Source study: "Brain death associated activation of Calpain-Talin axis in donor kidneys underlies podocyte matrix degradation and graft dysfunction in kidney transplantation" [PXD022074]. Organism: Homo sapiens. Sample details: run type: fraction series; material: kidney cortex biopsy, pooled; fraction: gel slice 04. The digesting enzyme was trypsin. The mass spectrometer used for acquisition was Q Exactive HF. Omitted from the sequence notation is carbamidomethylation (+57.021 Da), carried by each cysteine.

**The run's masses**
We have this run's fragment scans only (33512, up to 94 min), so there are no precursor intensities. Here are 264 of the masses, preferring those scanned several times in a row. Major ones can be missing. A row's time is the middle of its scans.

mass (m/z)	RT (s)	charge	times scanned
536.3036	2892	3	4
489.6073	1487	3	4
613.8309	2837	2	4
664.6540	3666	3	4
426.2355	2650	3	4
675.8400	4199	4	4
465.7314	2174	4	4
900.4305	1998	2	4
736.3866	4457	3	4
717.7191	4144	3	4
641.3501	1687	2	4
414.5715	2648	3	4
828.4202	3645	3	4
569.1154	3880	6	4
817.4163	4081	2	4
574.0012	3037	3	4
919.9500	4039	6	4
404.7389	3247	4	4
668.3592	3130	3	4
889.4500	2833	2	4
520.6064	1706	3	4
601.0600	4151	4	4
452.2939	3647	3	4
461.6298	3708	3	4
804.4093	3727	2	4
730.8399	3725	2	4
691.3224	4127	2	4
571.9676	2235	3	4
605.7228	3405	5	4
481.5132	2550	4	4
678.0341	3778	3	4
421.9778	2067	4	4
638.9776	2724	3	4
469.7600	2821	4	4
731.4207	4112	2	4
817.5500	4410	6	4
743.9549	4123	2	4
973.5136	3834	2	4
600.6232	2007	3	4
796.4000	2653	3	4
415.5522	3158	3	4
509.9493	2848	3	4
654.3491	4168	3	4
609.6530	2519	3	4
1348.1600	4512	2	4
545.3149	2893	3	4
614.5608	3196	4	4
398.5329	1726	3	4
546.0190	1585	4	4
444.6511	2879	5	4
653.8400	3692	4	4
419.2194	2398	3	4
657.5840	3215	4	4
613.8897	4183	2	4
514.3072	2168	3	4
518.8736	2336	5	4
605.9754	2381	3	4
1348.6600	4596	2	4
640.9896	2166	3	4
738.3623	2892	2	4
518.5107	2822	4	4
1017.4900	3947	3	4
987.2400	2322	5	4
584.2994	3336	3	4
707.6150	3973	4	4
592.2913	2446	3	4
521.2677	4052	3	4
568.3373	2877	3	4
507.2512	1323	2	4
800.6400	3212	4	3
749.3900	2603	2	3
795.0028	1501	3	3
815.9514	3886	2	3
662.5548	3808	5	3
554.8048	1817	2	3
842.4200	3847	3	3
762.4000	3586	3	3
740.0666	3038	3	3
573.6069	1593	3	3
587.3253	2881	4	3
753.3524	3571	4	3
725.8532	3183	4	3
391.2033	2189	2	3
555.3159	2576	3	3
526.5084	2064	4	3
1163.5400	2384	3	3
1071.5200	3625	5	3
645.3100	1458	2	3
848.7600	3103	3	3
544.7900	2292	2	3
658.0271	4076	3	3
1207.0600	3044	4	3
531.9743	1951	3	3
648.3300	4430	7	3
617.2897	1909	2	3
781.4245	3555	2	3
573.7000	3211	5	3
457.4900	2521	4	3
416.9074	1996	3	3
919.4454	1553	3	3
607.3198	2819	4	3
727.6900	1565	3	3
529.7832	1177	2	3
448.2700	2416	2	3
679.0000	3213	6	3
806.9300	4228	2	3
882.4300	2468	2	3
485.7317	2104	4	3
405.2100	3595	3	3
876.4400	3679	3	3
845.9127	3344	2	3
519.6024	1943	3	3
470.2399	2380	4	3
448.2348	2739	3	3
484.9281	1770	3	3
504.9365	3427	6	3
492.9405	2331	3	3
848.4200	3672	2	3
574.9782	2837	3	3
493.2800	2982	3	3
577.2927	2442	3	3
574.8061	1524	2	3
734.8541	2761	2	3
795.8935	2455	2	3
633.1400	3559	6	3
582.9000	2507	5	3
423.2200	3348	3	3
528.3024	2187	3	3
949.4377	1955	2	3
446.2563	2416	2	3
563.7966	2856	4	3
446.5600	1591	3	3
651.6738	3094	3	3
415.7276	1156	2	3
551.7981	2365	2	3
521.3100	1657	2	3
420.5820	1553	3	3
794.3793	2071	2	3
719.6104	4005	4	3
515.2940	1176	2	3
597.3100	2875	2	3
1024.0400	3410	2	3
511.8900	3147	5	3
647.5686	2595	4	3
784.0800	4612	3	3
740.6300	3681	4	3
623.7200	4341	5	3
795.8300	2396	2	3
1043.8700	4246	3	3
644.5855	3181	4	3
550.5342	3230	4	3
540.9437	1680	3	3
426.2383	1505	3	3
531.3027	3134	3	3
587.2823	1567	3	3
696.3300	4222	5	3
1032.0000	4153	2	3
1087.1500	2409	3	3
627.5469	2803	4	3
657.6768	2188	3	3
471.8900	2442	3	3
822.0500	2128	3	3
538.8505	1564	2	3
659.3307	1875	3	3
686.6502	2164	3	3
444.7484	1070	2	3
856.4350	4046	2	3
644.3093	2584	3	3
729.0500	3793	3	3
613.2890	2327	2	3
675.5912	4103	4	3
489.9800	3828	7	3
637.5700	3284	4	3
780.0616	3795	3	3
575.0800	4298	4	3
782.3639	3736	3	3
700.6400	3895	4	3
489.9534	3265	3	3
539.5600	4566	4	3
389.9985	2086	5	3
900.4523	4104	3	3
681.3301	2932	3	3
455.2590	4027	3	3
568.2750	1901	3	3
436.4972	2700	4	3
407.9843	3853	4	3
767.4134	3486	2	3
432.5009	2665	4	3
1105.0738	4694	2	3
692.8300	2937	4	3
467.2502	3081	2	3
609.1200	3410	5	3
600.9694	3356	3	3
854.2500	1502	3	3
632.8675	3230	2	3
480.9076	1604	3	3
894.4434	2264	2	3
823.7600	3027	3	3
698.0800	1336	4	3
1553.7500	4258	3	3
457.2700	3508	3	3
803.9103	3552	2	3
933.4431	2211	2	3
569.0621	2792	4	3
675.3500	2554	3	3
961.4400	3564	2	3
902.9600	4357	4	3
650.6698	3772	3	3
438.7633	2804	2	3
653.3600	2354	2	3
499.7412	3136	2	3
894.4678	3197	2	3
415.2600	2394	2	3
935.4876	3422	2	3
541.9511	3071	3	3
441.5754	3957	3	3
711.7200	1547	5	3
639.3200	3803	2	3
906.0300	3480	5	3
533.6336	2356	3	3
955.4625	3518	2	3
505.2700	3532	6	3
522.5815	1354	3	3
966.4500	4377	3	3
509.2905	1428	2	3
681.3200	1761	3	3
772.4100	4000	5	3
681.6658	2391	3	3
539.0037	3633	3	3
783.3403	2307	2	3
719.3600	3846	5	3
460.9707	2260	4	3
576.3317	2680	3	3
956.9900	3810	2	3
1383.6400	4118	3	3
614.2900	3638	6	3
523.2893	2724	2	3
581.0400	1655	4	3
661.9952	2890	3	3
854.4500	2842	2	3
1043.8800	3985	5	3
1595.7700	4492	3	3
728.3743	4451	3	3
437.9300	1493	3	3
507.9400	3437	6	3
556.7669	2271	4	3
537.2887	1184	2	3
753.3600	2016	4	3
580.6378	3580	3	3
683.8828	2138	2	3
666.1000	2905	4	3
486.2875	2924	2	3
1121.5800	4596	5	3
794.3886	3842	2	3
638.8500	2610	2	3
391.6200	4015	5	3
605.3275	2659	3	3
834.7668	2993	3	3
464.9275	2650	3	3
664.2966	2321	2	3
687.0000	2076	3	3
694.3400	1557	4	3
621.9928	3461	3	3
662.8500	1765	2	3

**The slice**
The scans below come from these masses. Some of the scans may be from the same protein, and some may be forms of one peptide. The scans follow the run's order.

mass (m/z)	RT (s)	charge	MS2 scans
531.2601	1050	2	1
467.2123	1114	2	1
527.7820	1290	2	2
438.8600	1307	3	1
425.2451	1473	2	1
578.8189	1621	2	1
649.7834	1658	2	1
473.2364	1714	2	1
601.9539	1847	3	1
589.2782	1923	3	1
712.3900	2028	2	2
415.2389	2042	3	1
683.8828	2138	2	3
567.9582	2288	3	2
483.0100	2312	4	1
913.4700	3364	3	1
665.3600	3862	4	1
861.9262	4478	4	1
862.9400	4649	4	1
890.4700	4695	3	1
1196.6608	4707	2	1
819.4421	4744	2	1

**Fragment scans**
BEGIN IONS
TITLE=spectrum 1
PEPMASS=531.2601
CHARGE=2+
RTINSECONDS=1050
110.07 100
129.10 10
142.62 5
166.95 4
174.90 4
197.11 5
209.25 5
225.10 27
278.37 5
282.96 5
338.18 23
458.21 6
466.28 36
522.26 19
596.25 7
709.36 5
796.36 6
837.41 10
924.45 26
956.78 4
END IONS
Possible identities:
  HSQQDYRK [confident, 99%]
Peak assignments: [(110.07, "imm H"), (129.10, "y1-H2O"), (197.11, "a2"), (225.10, "b2"), (458.21, "b7^2"), (466.28, "y3"), (522.26, "precursor-H2O^2"), (596.25, "b5"), (709.36, "y5"), (837.41, "y6"), (924.45, "y7")]

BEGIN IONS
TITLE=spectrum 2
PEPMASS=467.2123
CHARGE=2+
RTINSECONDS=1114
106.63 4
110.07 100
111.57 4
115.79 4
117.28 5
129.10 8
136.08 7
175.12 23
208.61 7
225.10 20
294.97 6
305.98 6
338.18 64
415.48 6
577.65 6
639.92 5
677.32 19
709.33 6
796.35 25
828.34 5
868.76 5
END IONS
Against scan 1, this peptide measures about 128.10 Da lighter. Shared peaks include that scan's b2. Shifted by that mass: scan 1's y3 to 338.18 (y2 here), y6 to 709.33 (y5 here), y7 to 796.35 (y6 here).
Possible identities:
  HSQQDYR [probable, 95%]
Peak assignments: [(110.07, "imm H"), (136.08, "imm Y"), (175.12, "y1"), (225.10, "b2"), (338.18, "y2"), (709.33, "y5"), (796.35, "y6")]

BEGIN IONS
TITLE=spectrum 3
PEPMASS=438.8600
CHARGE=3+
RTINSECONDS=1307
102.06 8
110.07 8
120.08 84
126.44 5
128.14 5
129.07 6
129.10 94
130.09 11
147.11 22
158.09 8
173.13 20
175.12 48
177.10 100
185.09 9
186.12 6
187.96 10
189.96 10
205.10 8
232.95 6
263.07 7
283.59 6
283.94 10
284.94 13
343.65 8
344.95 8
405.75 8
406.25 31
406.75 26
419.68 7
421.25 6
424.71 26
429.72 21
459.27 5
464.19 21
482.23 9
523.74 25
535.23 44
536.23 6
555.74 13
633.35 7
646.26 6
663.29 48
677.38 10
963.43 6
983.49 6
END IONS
Possible identities:
  GFM(ox)DGKQACER [probable, 90%]
Peak assignments: [(102.06, "imm E"), (120.08, "imm F"), (158.09, "y1-NH3"), (175.12, "y1"), (177.10, "a2"), (186.12, "GK internal"), (205.10, "b2"), (263.07, "M(ox)D internal"), (424.71, "y7^2"), (464.19, "y3"), (482.23, "y8^2"), (523.74, "y9-CH4SO^2"), (535.23, "y4"), (555.74, "y9^2"), (646.26, "y5-NH3"), (663.29, "y5"), (963.43, "y8")]

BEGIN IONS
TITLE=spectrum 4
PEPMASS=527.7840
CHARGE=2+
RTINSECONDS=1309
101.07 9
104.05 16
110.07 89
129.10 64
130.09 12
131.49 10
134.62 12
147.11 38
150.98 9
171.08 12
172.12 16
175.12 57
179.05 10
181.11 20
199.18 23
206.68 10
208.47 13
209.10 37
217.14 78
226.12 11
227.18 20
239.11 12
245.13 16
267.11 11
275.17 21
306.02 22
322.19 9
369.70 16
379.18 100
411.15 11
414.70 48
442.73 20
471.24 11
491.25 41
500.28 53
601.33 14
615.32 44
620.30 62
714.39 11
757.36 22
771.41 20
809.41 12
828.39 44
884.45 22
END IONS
Possible identities:
  LLAHESTQR [confident, 99%]
Peak assignments: [(101.07, "imm Q"), (110.07, "imm H"), (175.12, "y1"), (181.11, "AH-CO internal"), (199.18, "a2"), (209.10, "AH internal"), (227.18, "b2"), (239.11, "HE-CO internal"), (267.11, "HE internal"), (322.19, "LAH internal"), (379.18, "y6^2"), (414.70, "y7^2"), (471.24, "y8^2"), (491.25, "y4"), (620.30, "y5"), (757.36, "y6"), (828.39, "y7")]

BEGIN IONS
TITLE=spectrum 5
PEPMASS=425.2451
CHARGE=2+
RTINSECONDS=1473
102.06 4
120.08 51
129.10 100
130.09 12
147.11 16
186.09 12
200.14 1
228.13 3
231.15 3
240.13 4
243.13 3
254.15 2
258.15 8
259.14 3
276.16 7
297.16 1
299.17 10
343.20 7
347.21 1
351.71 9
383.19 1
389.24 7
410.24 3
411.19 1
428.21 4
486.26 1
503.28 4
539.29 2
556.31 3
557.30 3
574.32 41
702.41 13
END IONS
Possible identities:
  FKANLEK [confident, 99%]
Peak assignments: [(102.06, "imm E"), (120.08, "imm F"), (129.10, "y1-H2O"), (130.09, "y1-NH3"), (147.11, "y1"), (186.09, "AN internal"), (200.14, "KA internal"), (228.13, "NL internal"), (243.13, "LE internal"), (258.15, "y2-H2O"), (259.14, "b2-NH3"), (276.16, "y2"), (299.17, "ANL internal"), (343.20, "y6-NH3^2"), (347.21, "b3"), (351.71, "y6^2"), (389.24, "y3"), (428.21, "ANLE internal"), (486.26, "y4-NH3"), (503.28, "y4"), (556.31, "y5-H2O"), (574.32, "y5"), (702.41, "y6")]

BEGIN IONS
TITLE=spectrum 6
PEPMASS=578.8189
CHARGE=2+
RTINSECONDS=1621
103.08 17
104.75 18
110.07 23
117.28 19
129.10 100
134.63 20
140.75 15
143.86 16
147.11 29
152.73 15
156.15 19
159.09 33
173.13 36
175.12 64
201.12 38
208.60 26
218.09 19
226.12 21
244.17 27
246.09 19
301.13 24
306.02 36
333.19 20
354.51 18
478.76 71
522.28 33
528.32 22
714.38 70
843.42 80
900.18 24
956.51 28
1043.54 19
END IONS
Possible identities:
  LSLEGERQPK [confident, 99%]
Peak assignments: [(129.10, "y1-H2O"), (147.11, "y1"), (173.13, "a2"), (201.12, "b2"), (244.17, "y2"), (478.76, "y8^2"), (522.28, "y9^2"), (528.32, "y4"), (714.38, "y6"), (843.42, "y7"), (956.51, "y8"), (1043.54, "y9")]

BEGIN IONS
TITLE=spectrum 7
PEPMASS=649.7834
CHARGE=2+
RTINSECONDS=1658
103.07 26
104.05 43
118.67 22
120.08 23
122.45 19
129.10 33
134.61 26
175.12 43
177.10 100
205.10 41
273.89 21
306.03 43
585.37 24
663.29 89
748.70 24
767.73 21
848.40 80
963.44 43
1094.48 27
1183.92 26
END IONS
Against scan 3, the neutral mass is about 16.01 Da lighter. Shared peaks include that scan's b2, y1, y5 and y8.
Possible identities:
  GFMDGKQACER [confident, 99%]
Peak assignments: [(104.05, "imm M"), (120.08, "imm F"), (175.12, "y1"), (177.10, "a2"), (205.10, "b2"), (663.29, "y5"), (848.40, "y7"), (963.44, "y8"), (1094.48, "y9")]

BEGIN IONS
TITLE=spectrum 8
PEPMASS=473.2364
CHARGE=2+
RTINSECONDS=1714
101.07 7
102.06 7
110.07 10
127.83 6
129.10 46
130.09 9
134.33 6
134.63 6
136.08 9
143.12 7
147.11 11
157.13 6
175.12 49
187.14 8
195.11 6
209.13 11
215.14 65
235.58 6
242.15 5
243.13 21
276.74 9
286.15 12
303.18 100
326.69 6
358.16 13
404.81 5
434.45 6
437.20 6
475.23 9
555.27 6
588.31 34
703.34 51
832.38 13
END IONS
Possible identities:
  LEDLGDQR [confident, 99%]
Peak assignments: [(101.07, "imm Q"), (102.06, "imm E"), (175.12, "y1"), (215.14, "a2"), (243.13, "b2"), (286.15, "y2-NH3"), (303.18, "y2"), (358.16, "b3"), (475.23, "y4"), (588.31, "y5"), (703.34, "y6"), (832.38, "y7")]

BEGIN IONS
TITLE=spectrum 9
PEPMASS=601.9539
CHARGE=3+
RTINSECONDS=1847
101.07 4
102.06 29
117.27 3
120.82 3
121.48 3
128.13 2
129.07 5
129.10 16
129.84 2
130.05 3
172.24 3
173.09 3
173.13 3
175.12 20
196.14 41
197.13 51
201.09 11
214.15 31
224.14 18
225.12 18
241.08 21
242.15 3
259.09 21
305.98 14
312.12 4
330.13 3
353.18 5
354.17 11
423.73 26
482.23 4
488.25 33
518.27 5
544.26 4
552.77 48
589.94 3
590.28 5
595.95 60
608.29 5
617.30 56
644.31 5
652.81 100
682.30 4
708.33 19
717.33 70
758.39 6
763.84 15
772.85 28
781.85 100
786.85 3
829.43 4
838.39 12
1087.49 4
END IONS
Possible identities:
  QLEEAEEEATRANASR [confident, 99%]
Peak assignments: [(101.07, "a1"), (102.06, "imm E"), (175.12, "y1"), (201.09, "EA internal"), (214.15, "a2"), (224.14, "b2-H2O"), (225.12, "b2-NH3"), (241.08, "EE-H2O internal"), (242.15, "b2"), (259.09, "EE internal"), (312.12, "EEA-H2O internal"), (330.13, "EEA internal"), (353.18, "b3-H2O"), (354.17, "b3-NH3"), (423.73, "y8^2"), (482.23, "b4-H2O"), (488.25, "y9^2"), (518.27, "y5"), (544.26, "y10-NH3^2"), (552.77, "y10^2"), (595.95, "precursor-H2O^3"), (608.29, "y11-H2O^2"), (617.30, "y11^2"), (644.31, "y12-NH3^2"), (652.81, "y12^2"), (682.30, "b6-H2O"), (708.33, "y13-H2O^2"), (717.33, "y13^2"), (758.39, "y7-NH3"), (772.85, "y14-H2O^2"), (781.85, "y14^2"), (829.43, "y8-NH3"), (838.39, "y15^2")]

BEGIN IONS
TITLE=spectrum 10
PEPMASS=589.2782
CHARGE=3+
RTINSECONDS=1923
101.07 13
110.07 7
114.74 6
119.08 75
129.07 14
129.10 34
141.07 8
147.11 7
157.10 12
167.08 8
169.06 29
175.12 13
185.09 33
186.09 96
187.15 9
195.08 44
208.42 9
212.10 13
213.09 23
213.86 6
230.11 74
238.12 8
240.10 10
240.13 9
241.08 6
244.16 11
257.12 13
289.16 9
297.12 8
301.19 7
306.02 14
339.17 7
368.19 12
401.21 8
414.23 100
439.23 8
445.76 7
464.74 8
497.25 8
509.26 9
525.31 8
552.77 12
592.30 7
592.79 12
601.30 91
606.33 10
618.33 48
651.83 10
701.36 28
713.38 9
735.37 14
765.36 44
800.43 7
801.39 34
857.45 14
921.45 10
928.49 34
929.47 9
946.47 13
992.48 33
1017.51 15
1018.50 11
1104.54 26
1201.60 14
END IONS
Possible identities:
  QYLCPSQQSAEDLAR [probable, 90%]
Peak assignments: [(101.07, "a1"), (175.12, "y1"), (509.26, "y9^2"), (552.77, "y10^2"), (592.30, "y11-H2O^2"), (592.79, "y11-NH3^2"), (601.30, "y11^2"), (1017.51, "y9"), (1104.54, "y10"), (1201.60, "y11")]

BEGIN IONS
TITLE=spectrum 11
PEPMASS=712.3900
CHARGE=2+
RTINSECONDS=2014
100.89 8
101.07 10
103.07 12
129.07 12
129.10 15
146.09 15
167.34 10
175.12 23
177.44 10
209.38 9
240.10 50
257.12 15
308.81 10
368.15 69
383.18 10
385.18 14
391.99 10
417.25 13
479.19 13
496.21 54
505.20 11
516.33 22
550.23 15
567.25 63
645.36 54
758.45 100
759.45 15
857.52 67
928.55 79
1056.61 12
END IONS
Possible identities: no peptide assigned

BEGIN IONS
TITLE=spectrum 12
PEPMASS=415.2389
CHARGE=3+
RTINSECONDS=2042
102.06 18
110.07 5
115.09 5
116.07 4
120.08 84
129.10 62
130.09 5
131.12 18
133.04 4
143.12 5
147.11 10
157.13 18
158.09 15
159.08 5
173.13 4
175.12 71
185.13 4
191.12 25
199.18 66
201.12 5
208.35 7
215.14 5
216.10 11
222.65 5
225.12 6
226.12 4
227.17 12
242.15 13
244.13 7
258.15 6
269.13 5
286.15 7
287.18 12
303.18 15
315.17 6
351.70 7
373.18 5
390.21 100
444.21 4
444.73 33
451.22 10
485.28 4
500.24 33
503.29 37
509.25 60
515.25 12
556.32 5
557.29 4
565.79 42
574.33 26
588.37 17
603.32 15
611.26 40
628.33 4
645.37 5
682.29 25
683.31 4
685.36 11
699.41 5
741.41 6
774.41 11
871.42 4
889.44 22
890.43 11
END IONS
Possible identities:
  LLKDAEALSQR [confident, 99%]
Peak assignments: [(102.06, "imm E"), (158.09, "y1-NH3"), (175.12, "y1"), (199.18, "a2"), (227.17, "b2"), (286.15, "y2-NH3"), (303.18, "y2"), (315.17, "KDA internal"), (373.18, "y3-NH3"), (390.21, "y3"), (444.21, "KDAE internal"), (485.28, "y4-H2O"), (503.29, "y4"), (556.32, "y5-H2O"), (574.33, "y5"), (685.36, "y6-H2O"), (741.41, "b7"), (774.41, "y7"), (871.42, "y8-H2O"), (889.44, "y8")]

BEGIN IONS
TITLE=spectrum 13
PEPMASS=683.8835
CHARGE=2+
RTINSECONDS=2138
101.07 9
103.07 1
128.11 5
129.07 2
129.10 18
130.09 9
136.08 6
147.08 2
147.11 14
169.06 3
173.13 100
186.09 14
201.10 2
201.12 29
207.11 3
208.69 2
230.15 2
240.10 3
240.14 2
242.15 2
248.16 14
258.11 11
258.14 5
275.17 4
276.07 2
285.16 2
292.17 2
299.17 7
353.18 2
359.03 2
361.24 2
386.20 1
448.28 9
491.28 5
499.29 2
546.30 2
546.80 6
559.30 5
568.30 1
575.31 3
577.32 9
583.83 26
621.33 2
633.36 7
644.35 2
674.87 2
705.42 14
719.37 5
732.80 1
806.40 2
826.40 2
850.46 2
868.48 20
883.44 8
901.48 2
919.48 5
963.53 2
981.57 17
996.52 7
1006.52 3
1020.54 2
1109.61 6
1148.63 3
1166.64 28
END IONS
Possible identities:
  TVGQLYKESLTK [confident, 99%]
Peak assignments: [(101.07, "imm Q"), (129.10, "y1-H2O"), (130.09, "y1-NH3"), (136.08, "imm Y"), (147.11, "y1"), (173.13, "a2"), (186.09, "GQ internal"), (201.12, "b2"), (230.15, "a3"), (240.14, "b3-H2O"), (242.15, "QL internal"), (248.16, "y2"), (258.14, "b3"), (285.16, "VGQ internal"), (299.17, "GQL internal"), (361.24, "y3"), (386.20, "b4"), (448.28, "y4"), (491.28, "y8^2"), (499.29, "b5"), (546.30, "y9-H2O^2"), (546.80, "y9-NH3^2"), (559.30, "y5-H2O"), (575.31, "y10-NH3^2"), (577.32, "y5"), (583.83, "y10^2"), (633.36, "y11^2"), (674.87, "precursor-H2O^2"), (705.42, "y6"), (868.48, "y7"), (901.48, "b8-H2O"), (919.48, "b8"), (981.57, "y8"), (1006.52, "b9"), (1148.63, "y10-H2O"), (1166.64, "y10")]

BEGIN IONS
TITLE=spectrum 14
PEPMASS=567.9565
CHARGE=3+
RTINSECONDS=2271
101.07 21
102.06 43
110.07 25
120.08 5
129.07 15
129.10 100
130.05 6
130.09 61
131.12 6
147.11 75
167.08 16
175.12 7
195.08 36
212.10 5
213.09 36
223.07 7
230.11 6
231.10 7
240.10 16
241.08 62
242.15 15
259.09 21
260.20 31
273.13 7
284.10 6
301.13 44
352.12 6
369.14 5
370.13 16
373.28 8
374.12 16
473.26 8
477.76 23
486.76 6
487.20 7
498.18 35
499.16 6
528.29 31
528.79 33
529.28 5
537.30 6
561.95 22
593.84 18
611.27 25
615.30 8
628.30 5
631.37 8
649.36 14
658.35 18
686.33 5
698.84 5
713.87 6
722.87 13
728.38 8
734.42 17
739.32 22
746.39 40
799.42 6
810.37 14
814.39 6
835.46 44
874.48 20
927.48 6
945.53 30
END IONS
Possible identities:
  QEEELQAKDEELLK [confident, 99%]
Peak assignments: [(101.07, "a1"), (102.06, "imm E"), (129.10, "y1-H2O"), (130.09, "y1-NH3"), (147.11, "y1"), (230.11, "a2"), (231.10, "EE-CO internal"), (240.10, "b2-H2O"), (241.08, "b2-NH3"), (242.15, "LQ internal"), (259.09, "EE internal"), (260.20, "y2"), (369.14, "b3-H2O"), (370.13, "b3-NH3"), (373.28, "y3"), (374.12, "DEE internal"), (473.26, "y8^2"), (487.20, "DEEL internal"), (498.18, "b4-H2O"), (499.16, "b4-NH3"), (528.29, "y9-H2O^2"), (528.79, "y9-NH3^2"), (537.30, "y9^2"), (561.95, "precursor-H2O^3"), (593.84, "y10^2"), (611.27, "b5-H2O"), (631.37, "y5"), (649.36, "y11-H2O^2"), (658.35, "y11^2"), (713.87, "y12-H2O^2"), (722.87, "y12^2"), (728.38, "y6-H2O"), (739.32, "b6-H2O"), (746.39, "y6"), (810.37, "b7-H2O"), (874.48, "y7"), (945.53, "y8")]

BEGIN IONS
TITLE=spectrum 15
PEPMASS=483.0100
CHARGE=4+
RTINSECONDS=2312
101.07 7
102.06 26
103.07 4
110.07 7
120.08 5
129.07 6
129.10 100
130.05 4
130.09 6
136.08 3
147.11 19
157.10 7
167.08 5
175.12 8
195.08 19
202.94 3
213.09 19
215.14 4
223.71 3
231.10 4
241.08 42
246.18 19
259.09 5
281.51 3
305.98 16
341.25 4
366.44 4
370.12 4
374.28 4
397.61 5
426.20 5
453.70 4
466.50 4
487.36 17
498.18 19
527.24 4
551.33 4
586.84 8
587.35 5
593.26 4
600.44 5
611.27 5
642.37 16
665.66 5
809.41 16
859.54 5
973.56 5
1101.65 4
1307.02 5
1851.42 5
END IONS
Against scan 14, this peptide measures about 227.16 Da heavier. Shared peaks include scan 14's y1. Shifted by that mass, divided by the ion's charge: that scan's y2 to 487.36 (y4 here), y3 to 600.44 (y5 here), y6 to 973.56 (y8 here), y7 to 1101.65 (y9 here), y8^2 to 586.84 (y10^2 here).
Possible identities:
  QEEELQAKDEELLKVK [confident, 99%]
Peak assignments: [(101.07, "a1"), (102.06, "imm E"), (129.10, "y1-H2O"), (130.09, "y1-NH3"), (147.11, "y1"), (241.08, "b2-NH3"), (246.18, "y2"), (370.12, "b3-NH3"), (374.28, "y3"), (487.36, "y4"), (498.18, "b4-H2O"), (527.24, "b9-H2O^2"), (551.33, "y9^2"), (586.84, "y10^2"), (600.44, "y5"), (611.27, "b5-H2O"), (642.37, "y11-NH3^2"), (973.56, "y8"), (1101.65, "y9")]

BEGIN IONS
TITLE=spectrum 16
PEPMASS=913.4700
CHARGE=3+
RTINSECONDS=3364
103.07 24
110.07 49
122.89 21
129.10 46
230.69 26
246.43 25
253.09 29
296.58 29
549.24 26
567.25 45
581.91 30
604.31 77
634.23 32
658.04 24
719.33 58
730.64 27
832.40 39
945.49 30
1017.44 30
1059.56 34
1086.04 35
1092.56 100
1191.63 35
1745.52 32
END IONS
Possible identities: no peptide assigned

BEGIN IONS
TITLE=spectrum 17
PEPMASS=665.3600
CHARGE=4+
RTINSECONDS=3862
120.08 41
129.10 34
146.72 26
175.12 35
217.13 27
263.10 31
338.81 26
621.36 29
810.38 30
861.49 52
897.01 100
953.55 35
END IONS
Possible identities:
  FDSSAPFIASSSVLFRPIHPVGGLR selected as M+1 [possible, 60%]
Peak assignments: [(120.08, "imm F"), (175.12, "y1"), (263.10, "b2"), (861.49, "y16^2"), (897.01, "y17^2"), (953.55, "y18^2")]

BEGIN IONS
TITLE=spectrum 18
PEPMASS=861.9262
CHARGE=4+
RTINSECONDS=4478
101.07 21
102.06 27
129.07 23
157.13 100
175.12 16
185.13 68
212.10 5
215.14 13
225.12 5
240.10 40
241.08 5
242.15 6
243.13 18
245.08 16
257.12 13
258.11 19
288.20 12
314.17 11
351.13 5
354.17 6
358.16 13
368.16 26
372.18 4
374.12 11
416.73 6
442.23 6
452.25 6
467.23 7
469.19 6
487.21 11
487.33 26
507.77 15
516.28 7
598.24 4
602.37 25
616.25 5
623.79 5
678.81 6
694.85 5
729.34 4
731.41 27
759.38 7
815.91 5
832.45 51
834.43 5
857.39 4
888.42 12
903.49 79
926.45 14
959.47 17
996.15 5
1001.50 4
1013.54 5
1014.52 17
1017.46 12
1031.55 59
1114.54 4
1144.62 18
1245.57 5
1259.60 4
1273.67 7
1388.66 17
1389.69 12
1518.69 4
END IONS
Possible identities:
  ALEQQVEEMRTQLEELEDELQATEDAKLR [confident, 99%]
Peak assignments: [(101.07, "imm Q"), (102.06, "imm E"), (157.13, "a2"), (175.12, "y1"), (185.13, "b2"), (215.14, "LE-CO internal"), (225.12, "LE-H2O internal"), (240.10, "EQ-H2O internal"), (242.15, "QL internal"), (243.13, "LE internal"), (245.08, "ED internal"), (257.12, "QQ internal"), (258.11, "EQ internal"), (288.20, "y2"), (314.17, "b3"), (354.17, "LEE-H2O internal"), (358.16, "VEE internal"), (372.18, "LEE internal"), (374.12, "EDE internal"), (416.73, "y7^2"), (442.23, "b4"), (452.25, "y8^2"), (487.33, "y4"), (507.77, "y9-NH3^2"), (516.28, "y9^2"), (602.37, "y5"), (694.85, "y12^2"), (731.41, "y6"), (759.38, "y13^2"), (815.91, "y14^2"), (832.45, "y7"), (903.49, "y8"), (1001.50, "y17^2"), (1013.54, "y9-H2O"), (1014.52, "y9-NH3"), (1031.55, "y9"), (1144.62, "y10"), (1273.67, "y11"), (1388.66, "y23^2")]

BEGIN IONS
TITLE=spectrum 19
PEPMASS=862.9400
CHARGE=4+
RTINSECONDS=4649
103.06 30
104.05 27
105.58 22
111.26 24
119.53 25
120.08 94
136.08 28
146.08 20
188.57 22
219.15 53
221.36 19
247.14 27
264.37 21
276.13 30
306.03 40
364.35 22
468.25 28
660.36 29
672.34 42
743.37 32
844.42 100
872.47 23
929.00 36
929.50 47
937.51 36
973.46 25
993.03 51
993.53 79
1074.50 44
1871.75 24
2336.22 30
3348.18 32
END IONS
Possible identities:
  FVAELWKDVDRIVGLDQVTGMTETAFGSAYK selected as M+2 [probable, 90%]
Peak assignments: [(104.05, "imm M"), (120.08, "imm F"), (136.08, "imm Y"), (219.15, "a2"), (247.14, "b2"), (468.25, "y4"), (672.34, "y6"), (743.37, "y7"), (844.42, "y8"), (929.00, "b16^2"), (929.50, "b16^2 iso1"), (973.46, "y9"), (993.03, "b17^2"), (993.53, "b17^2 iso1"), (1074.50, "y10")]

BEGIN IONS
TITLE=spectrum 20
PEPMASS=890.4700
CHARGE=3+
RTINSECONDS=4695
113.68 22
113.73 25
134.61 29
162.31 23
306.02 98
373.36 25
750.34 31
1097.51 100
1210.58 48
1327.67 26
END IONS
Possible identities:
  HVSMDQGTLAGILIGLAQLNCSELK selected as M+1 [possible, 60%]
Peak assignments: [(750.34, "y6"), (1097.51, "b11"), (1210.58, "b12")]

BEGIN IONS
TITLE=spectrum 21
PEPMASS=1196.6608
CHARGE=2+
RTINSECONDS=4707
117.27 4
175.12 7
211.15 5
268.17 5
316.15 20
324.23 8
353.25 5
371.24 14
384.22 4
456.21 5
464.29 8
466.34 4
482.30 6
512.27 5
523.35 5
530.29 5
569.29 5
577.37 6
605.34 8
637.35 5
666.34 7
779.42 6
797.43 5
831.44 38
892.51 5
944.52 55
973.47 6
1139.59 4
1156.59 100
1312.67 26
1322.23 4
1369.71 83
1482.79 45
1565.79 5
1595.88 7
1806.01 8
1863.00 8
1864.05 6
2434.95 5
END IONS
Possible identities:
  SLDLTGPLLLGGVPDLPESFPVR [confident, 99%]
Peak assignments: [(175.12, "y1"), (211.15, "PL internal"), (268.17, "GPL internal"), (316.15, "b3"), (324.23, "PLL internal"), (371.24, "y3"), (512.27, "b5-H2O"), (530.29, "b5"), (569.29, "b6-H2O"), (605.34, "y5"), (666.34, "b7-H2O"), (797.43, "b8"), (831.44, "y7"), (892.51, "b9-H2O"), (944.52, "y8"), (1139.59, "y10-NH3"), (1156.59, "y10"), (1312.67, "y12"), (1369.71, "y13"), (1482.79, "y14"), (1595.88, "y15"), (1806.01, "y17")]

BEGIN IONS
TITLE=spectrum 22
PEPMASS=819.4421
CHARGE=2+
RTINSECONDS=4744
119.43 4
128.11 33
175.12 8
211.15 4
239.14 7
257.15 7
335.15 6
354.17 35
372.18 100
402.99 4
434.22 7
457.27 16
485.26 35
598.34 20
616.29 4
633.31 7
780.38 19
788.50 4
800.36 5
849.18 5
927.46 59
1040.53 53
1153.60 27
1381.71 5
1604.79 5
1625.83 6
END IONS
Possible identities:
  (ac)-ITDIIIFFQAVCR [probable, 90%]
Peak assignments: [(128.11, "a1"), (175.12, "y1"), (239.14, "b2-H2O"), (257.15, "b2"), (335.15, "y2"), (354.17, "b3-H2O"), (372.18, "b3"), (434.22, "y3"), (457.27, "a4"), (485.26, "b4"), (598.34, "b5"), (616.29, "y5-NH3"), (633.31, "y5"), (780.38, "y6"), (927.46, "y7"), (1040.53, "y8"), (1153.60, "y9"), (1381.71, "y11")]

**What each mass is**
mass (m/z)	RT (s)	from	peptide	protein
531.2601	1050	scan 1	HSQQDYRK	ITPR2 (or a close relative)
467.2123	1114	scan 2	HSQQDYR	ITPR2 (or a close relative)
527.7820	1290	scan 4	LLAHESTQR	CELSR2
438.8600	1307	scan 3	GFM(ox)DGKQACER	MYH10
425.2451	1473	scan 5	FKANLEK	MYH10
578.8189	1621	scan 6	LSLEGERQPK	NUP214
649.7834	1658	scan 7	GFMDGKQACER	MYH10
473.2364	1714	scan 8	LEDLGDQR	ITPR2
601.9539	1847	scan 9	QLEEAEEEATRANASR	MYH10
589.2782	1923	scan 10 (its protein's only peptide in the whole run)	QYLCPSQQSAEDLAR	GLRB (rests on one peptide)
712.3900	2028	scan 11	unknown	-
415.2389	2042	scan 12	LLKDAEALSQR	MYH10
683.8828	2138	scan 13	TVGQLYKESLTK	MYH10
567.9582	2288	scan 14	QEEELQAKDEELLK	MYH10
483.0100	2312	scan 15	QEEELQAKDEELLKVK	MYH10
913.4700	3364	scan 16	unknown	-
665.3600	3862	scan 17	FDSSAPFIASSSVLFRPIHPVGGLR selected as M+1 (uncertain)	CELSR2, if the peptide is right
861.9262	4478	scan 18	ALEQQVEEMRTQLEELEDELQATEDAKLR	MYH10
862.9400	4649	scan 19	FVAELWKDVDRIVGLDQVTGMTETAFGSAYK selected as M+2	MYH10
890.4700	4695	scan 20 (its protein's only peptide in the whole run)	HVSMDQGTLAGILIGLAQLNCSELK selected as M+1 (uncertain)	ATG2B, if the peptide is right (rests on one peptide)
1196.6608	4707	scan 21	SLDLTGPLLLGGVPDLPESFPVR	CELSR2
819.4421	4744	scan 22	(ac)-ITDIIIFFQAVCR	MYH10

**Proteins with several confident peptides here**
- Scans 1, 2 and 8: 3 peptides of Inositol 1,4,5-trisphosphate-gated calcium channel ITPR2 (ITPR2, Q14571). These scans cover residues 538-545 and 562-569 of its 2701 residues. 2 of the peptides could also come from a close relative.
- Scans 3, 5, 7, 9, 12, 13, 14, 15, 18, 19 and 22: 10 peptides of Myosin-10 (MYH10, P35580). These scans cover residues 614-644, 652-663, 739-749, 786-798, 850-865, 1218-1224, 1397-1407, 1536-1564 and 1885-1900 of its 1976 residues.
- Scans 4 and 21: 2 peptides of Cadherin EGF LAG seven-pass G-type receptor 2 (CELSR2, Q9HCU4). These scans cover residues 1516-1538 and 2084-2092 of its 2923 residues. Scan 17 may belong here too.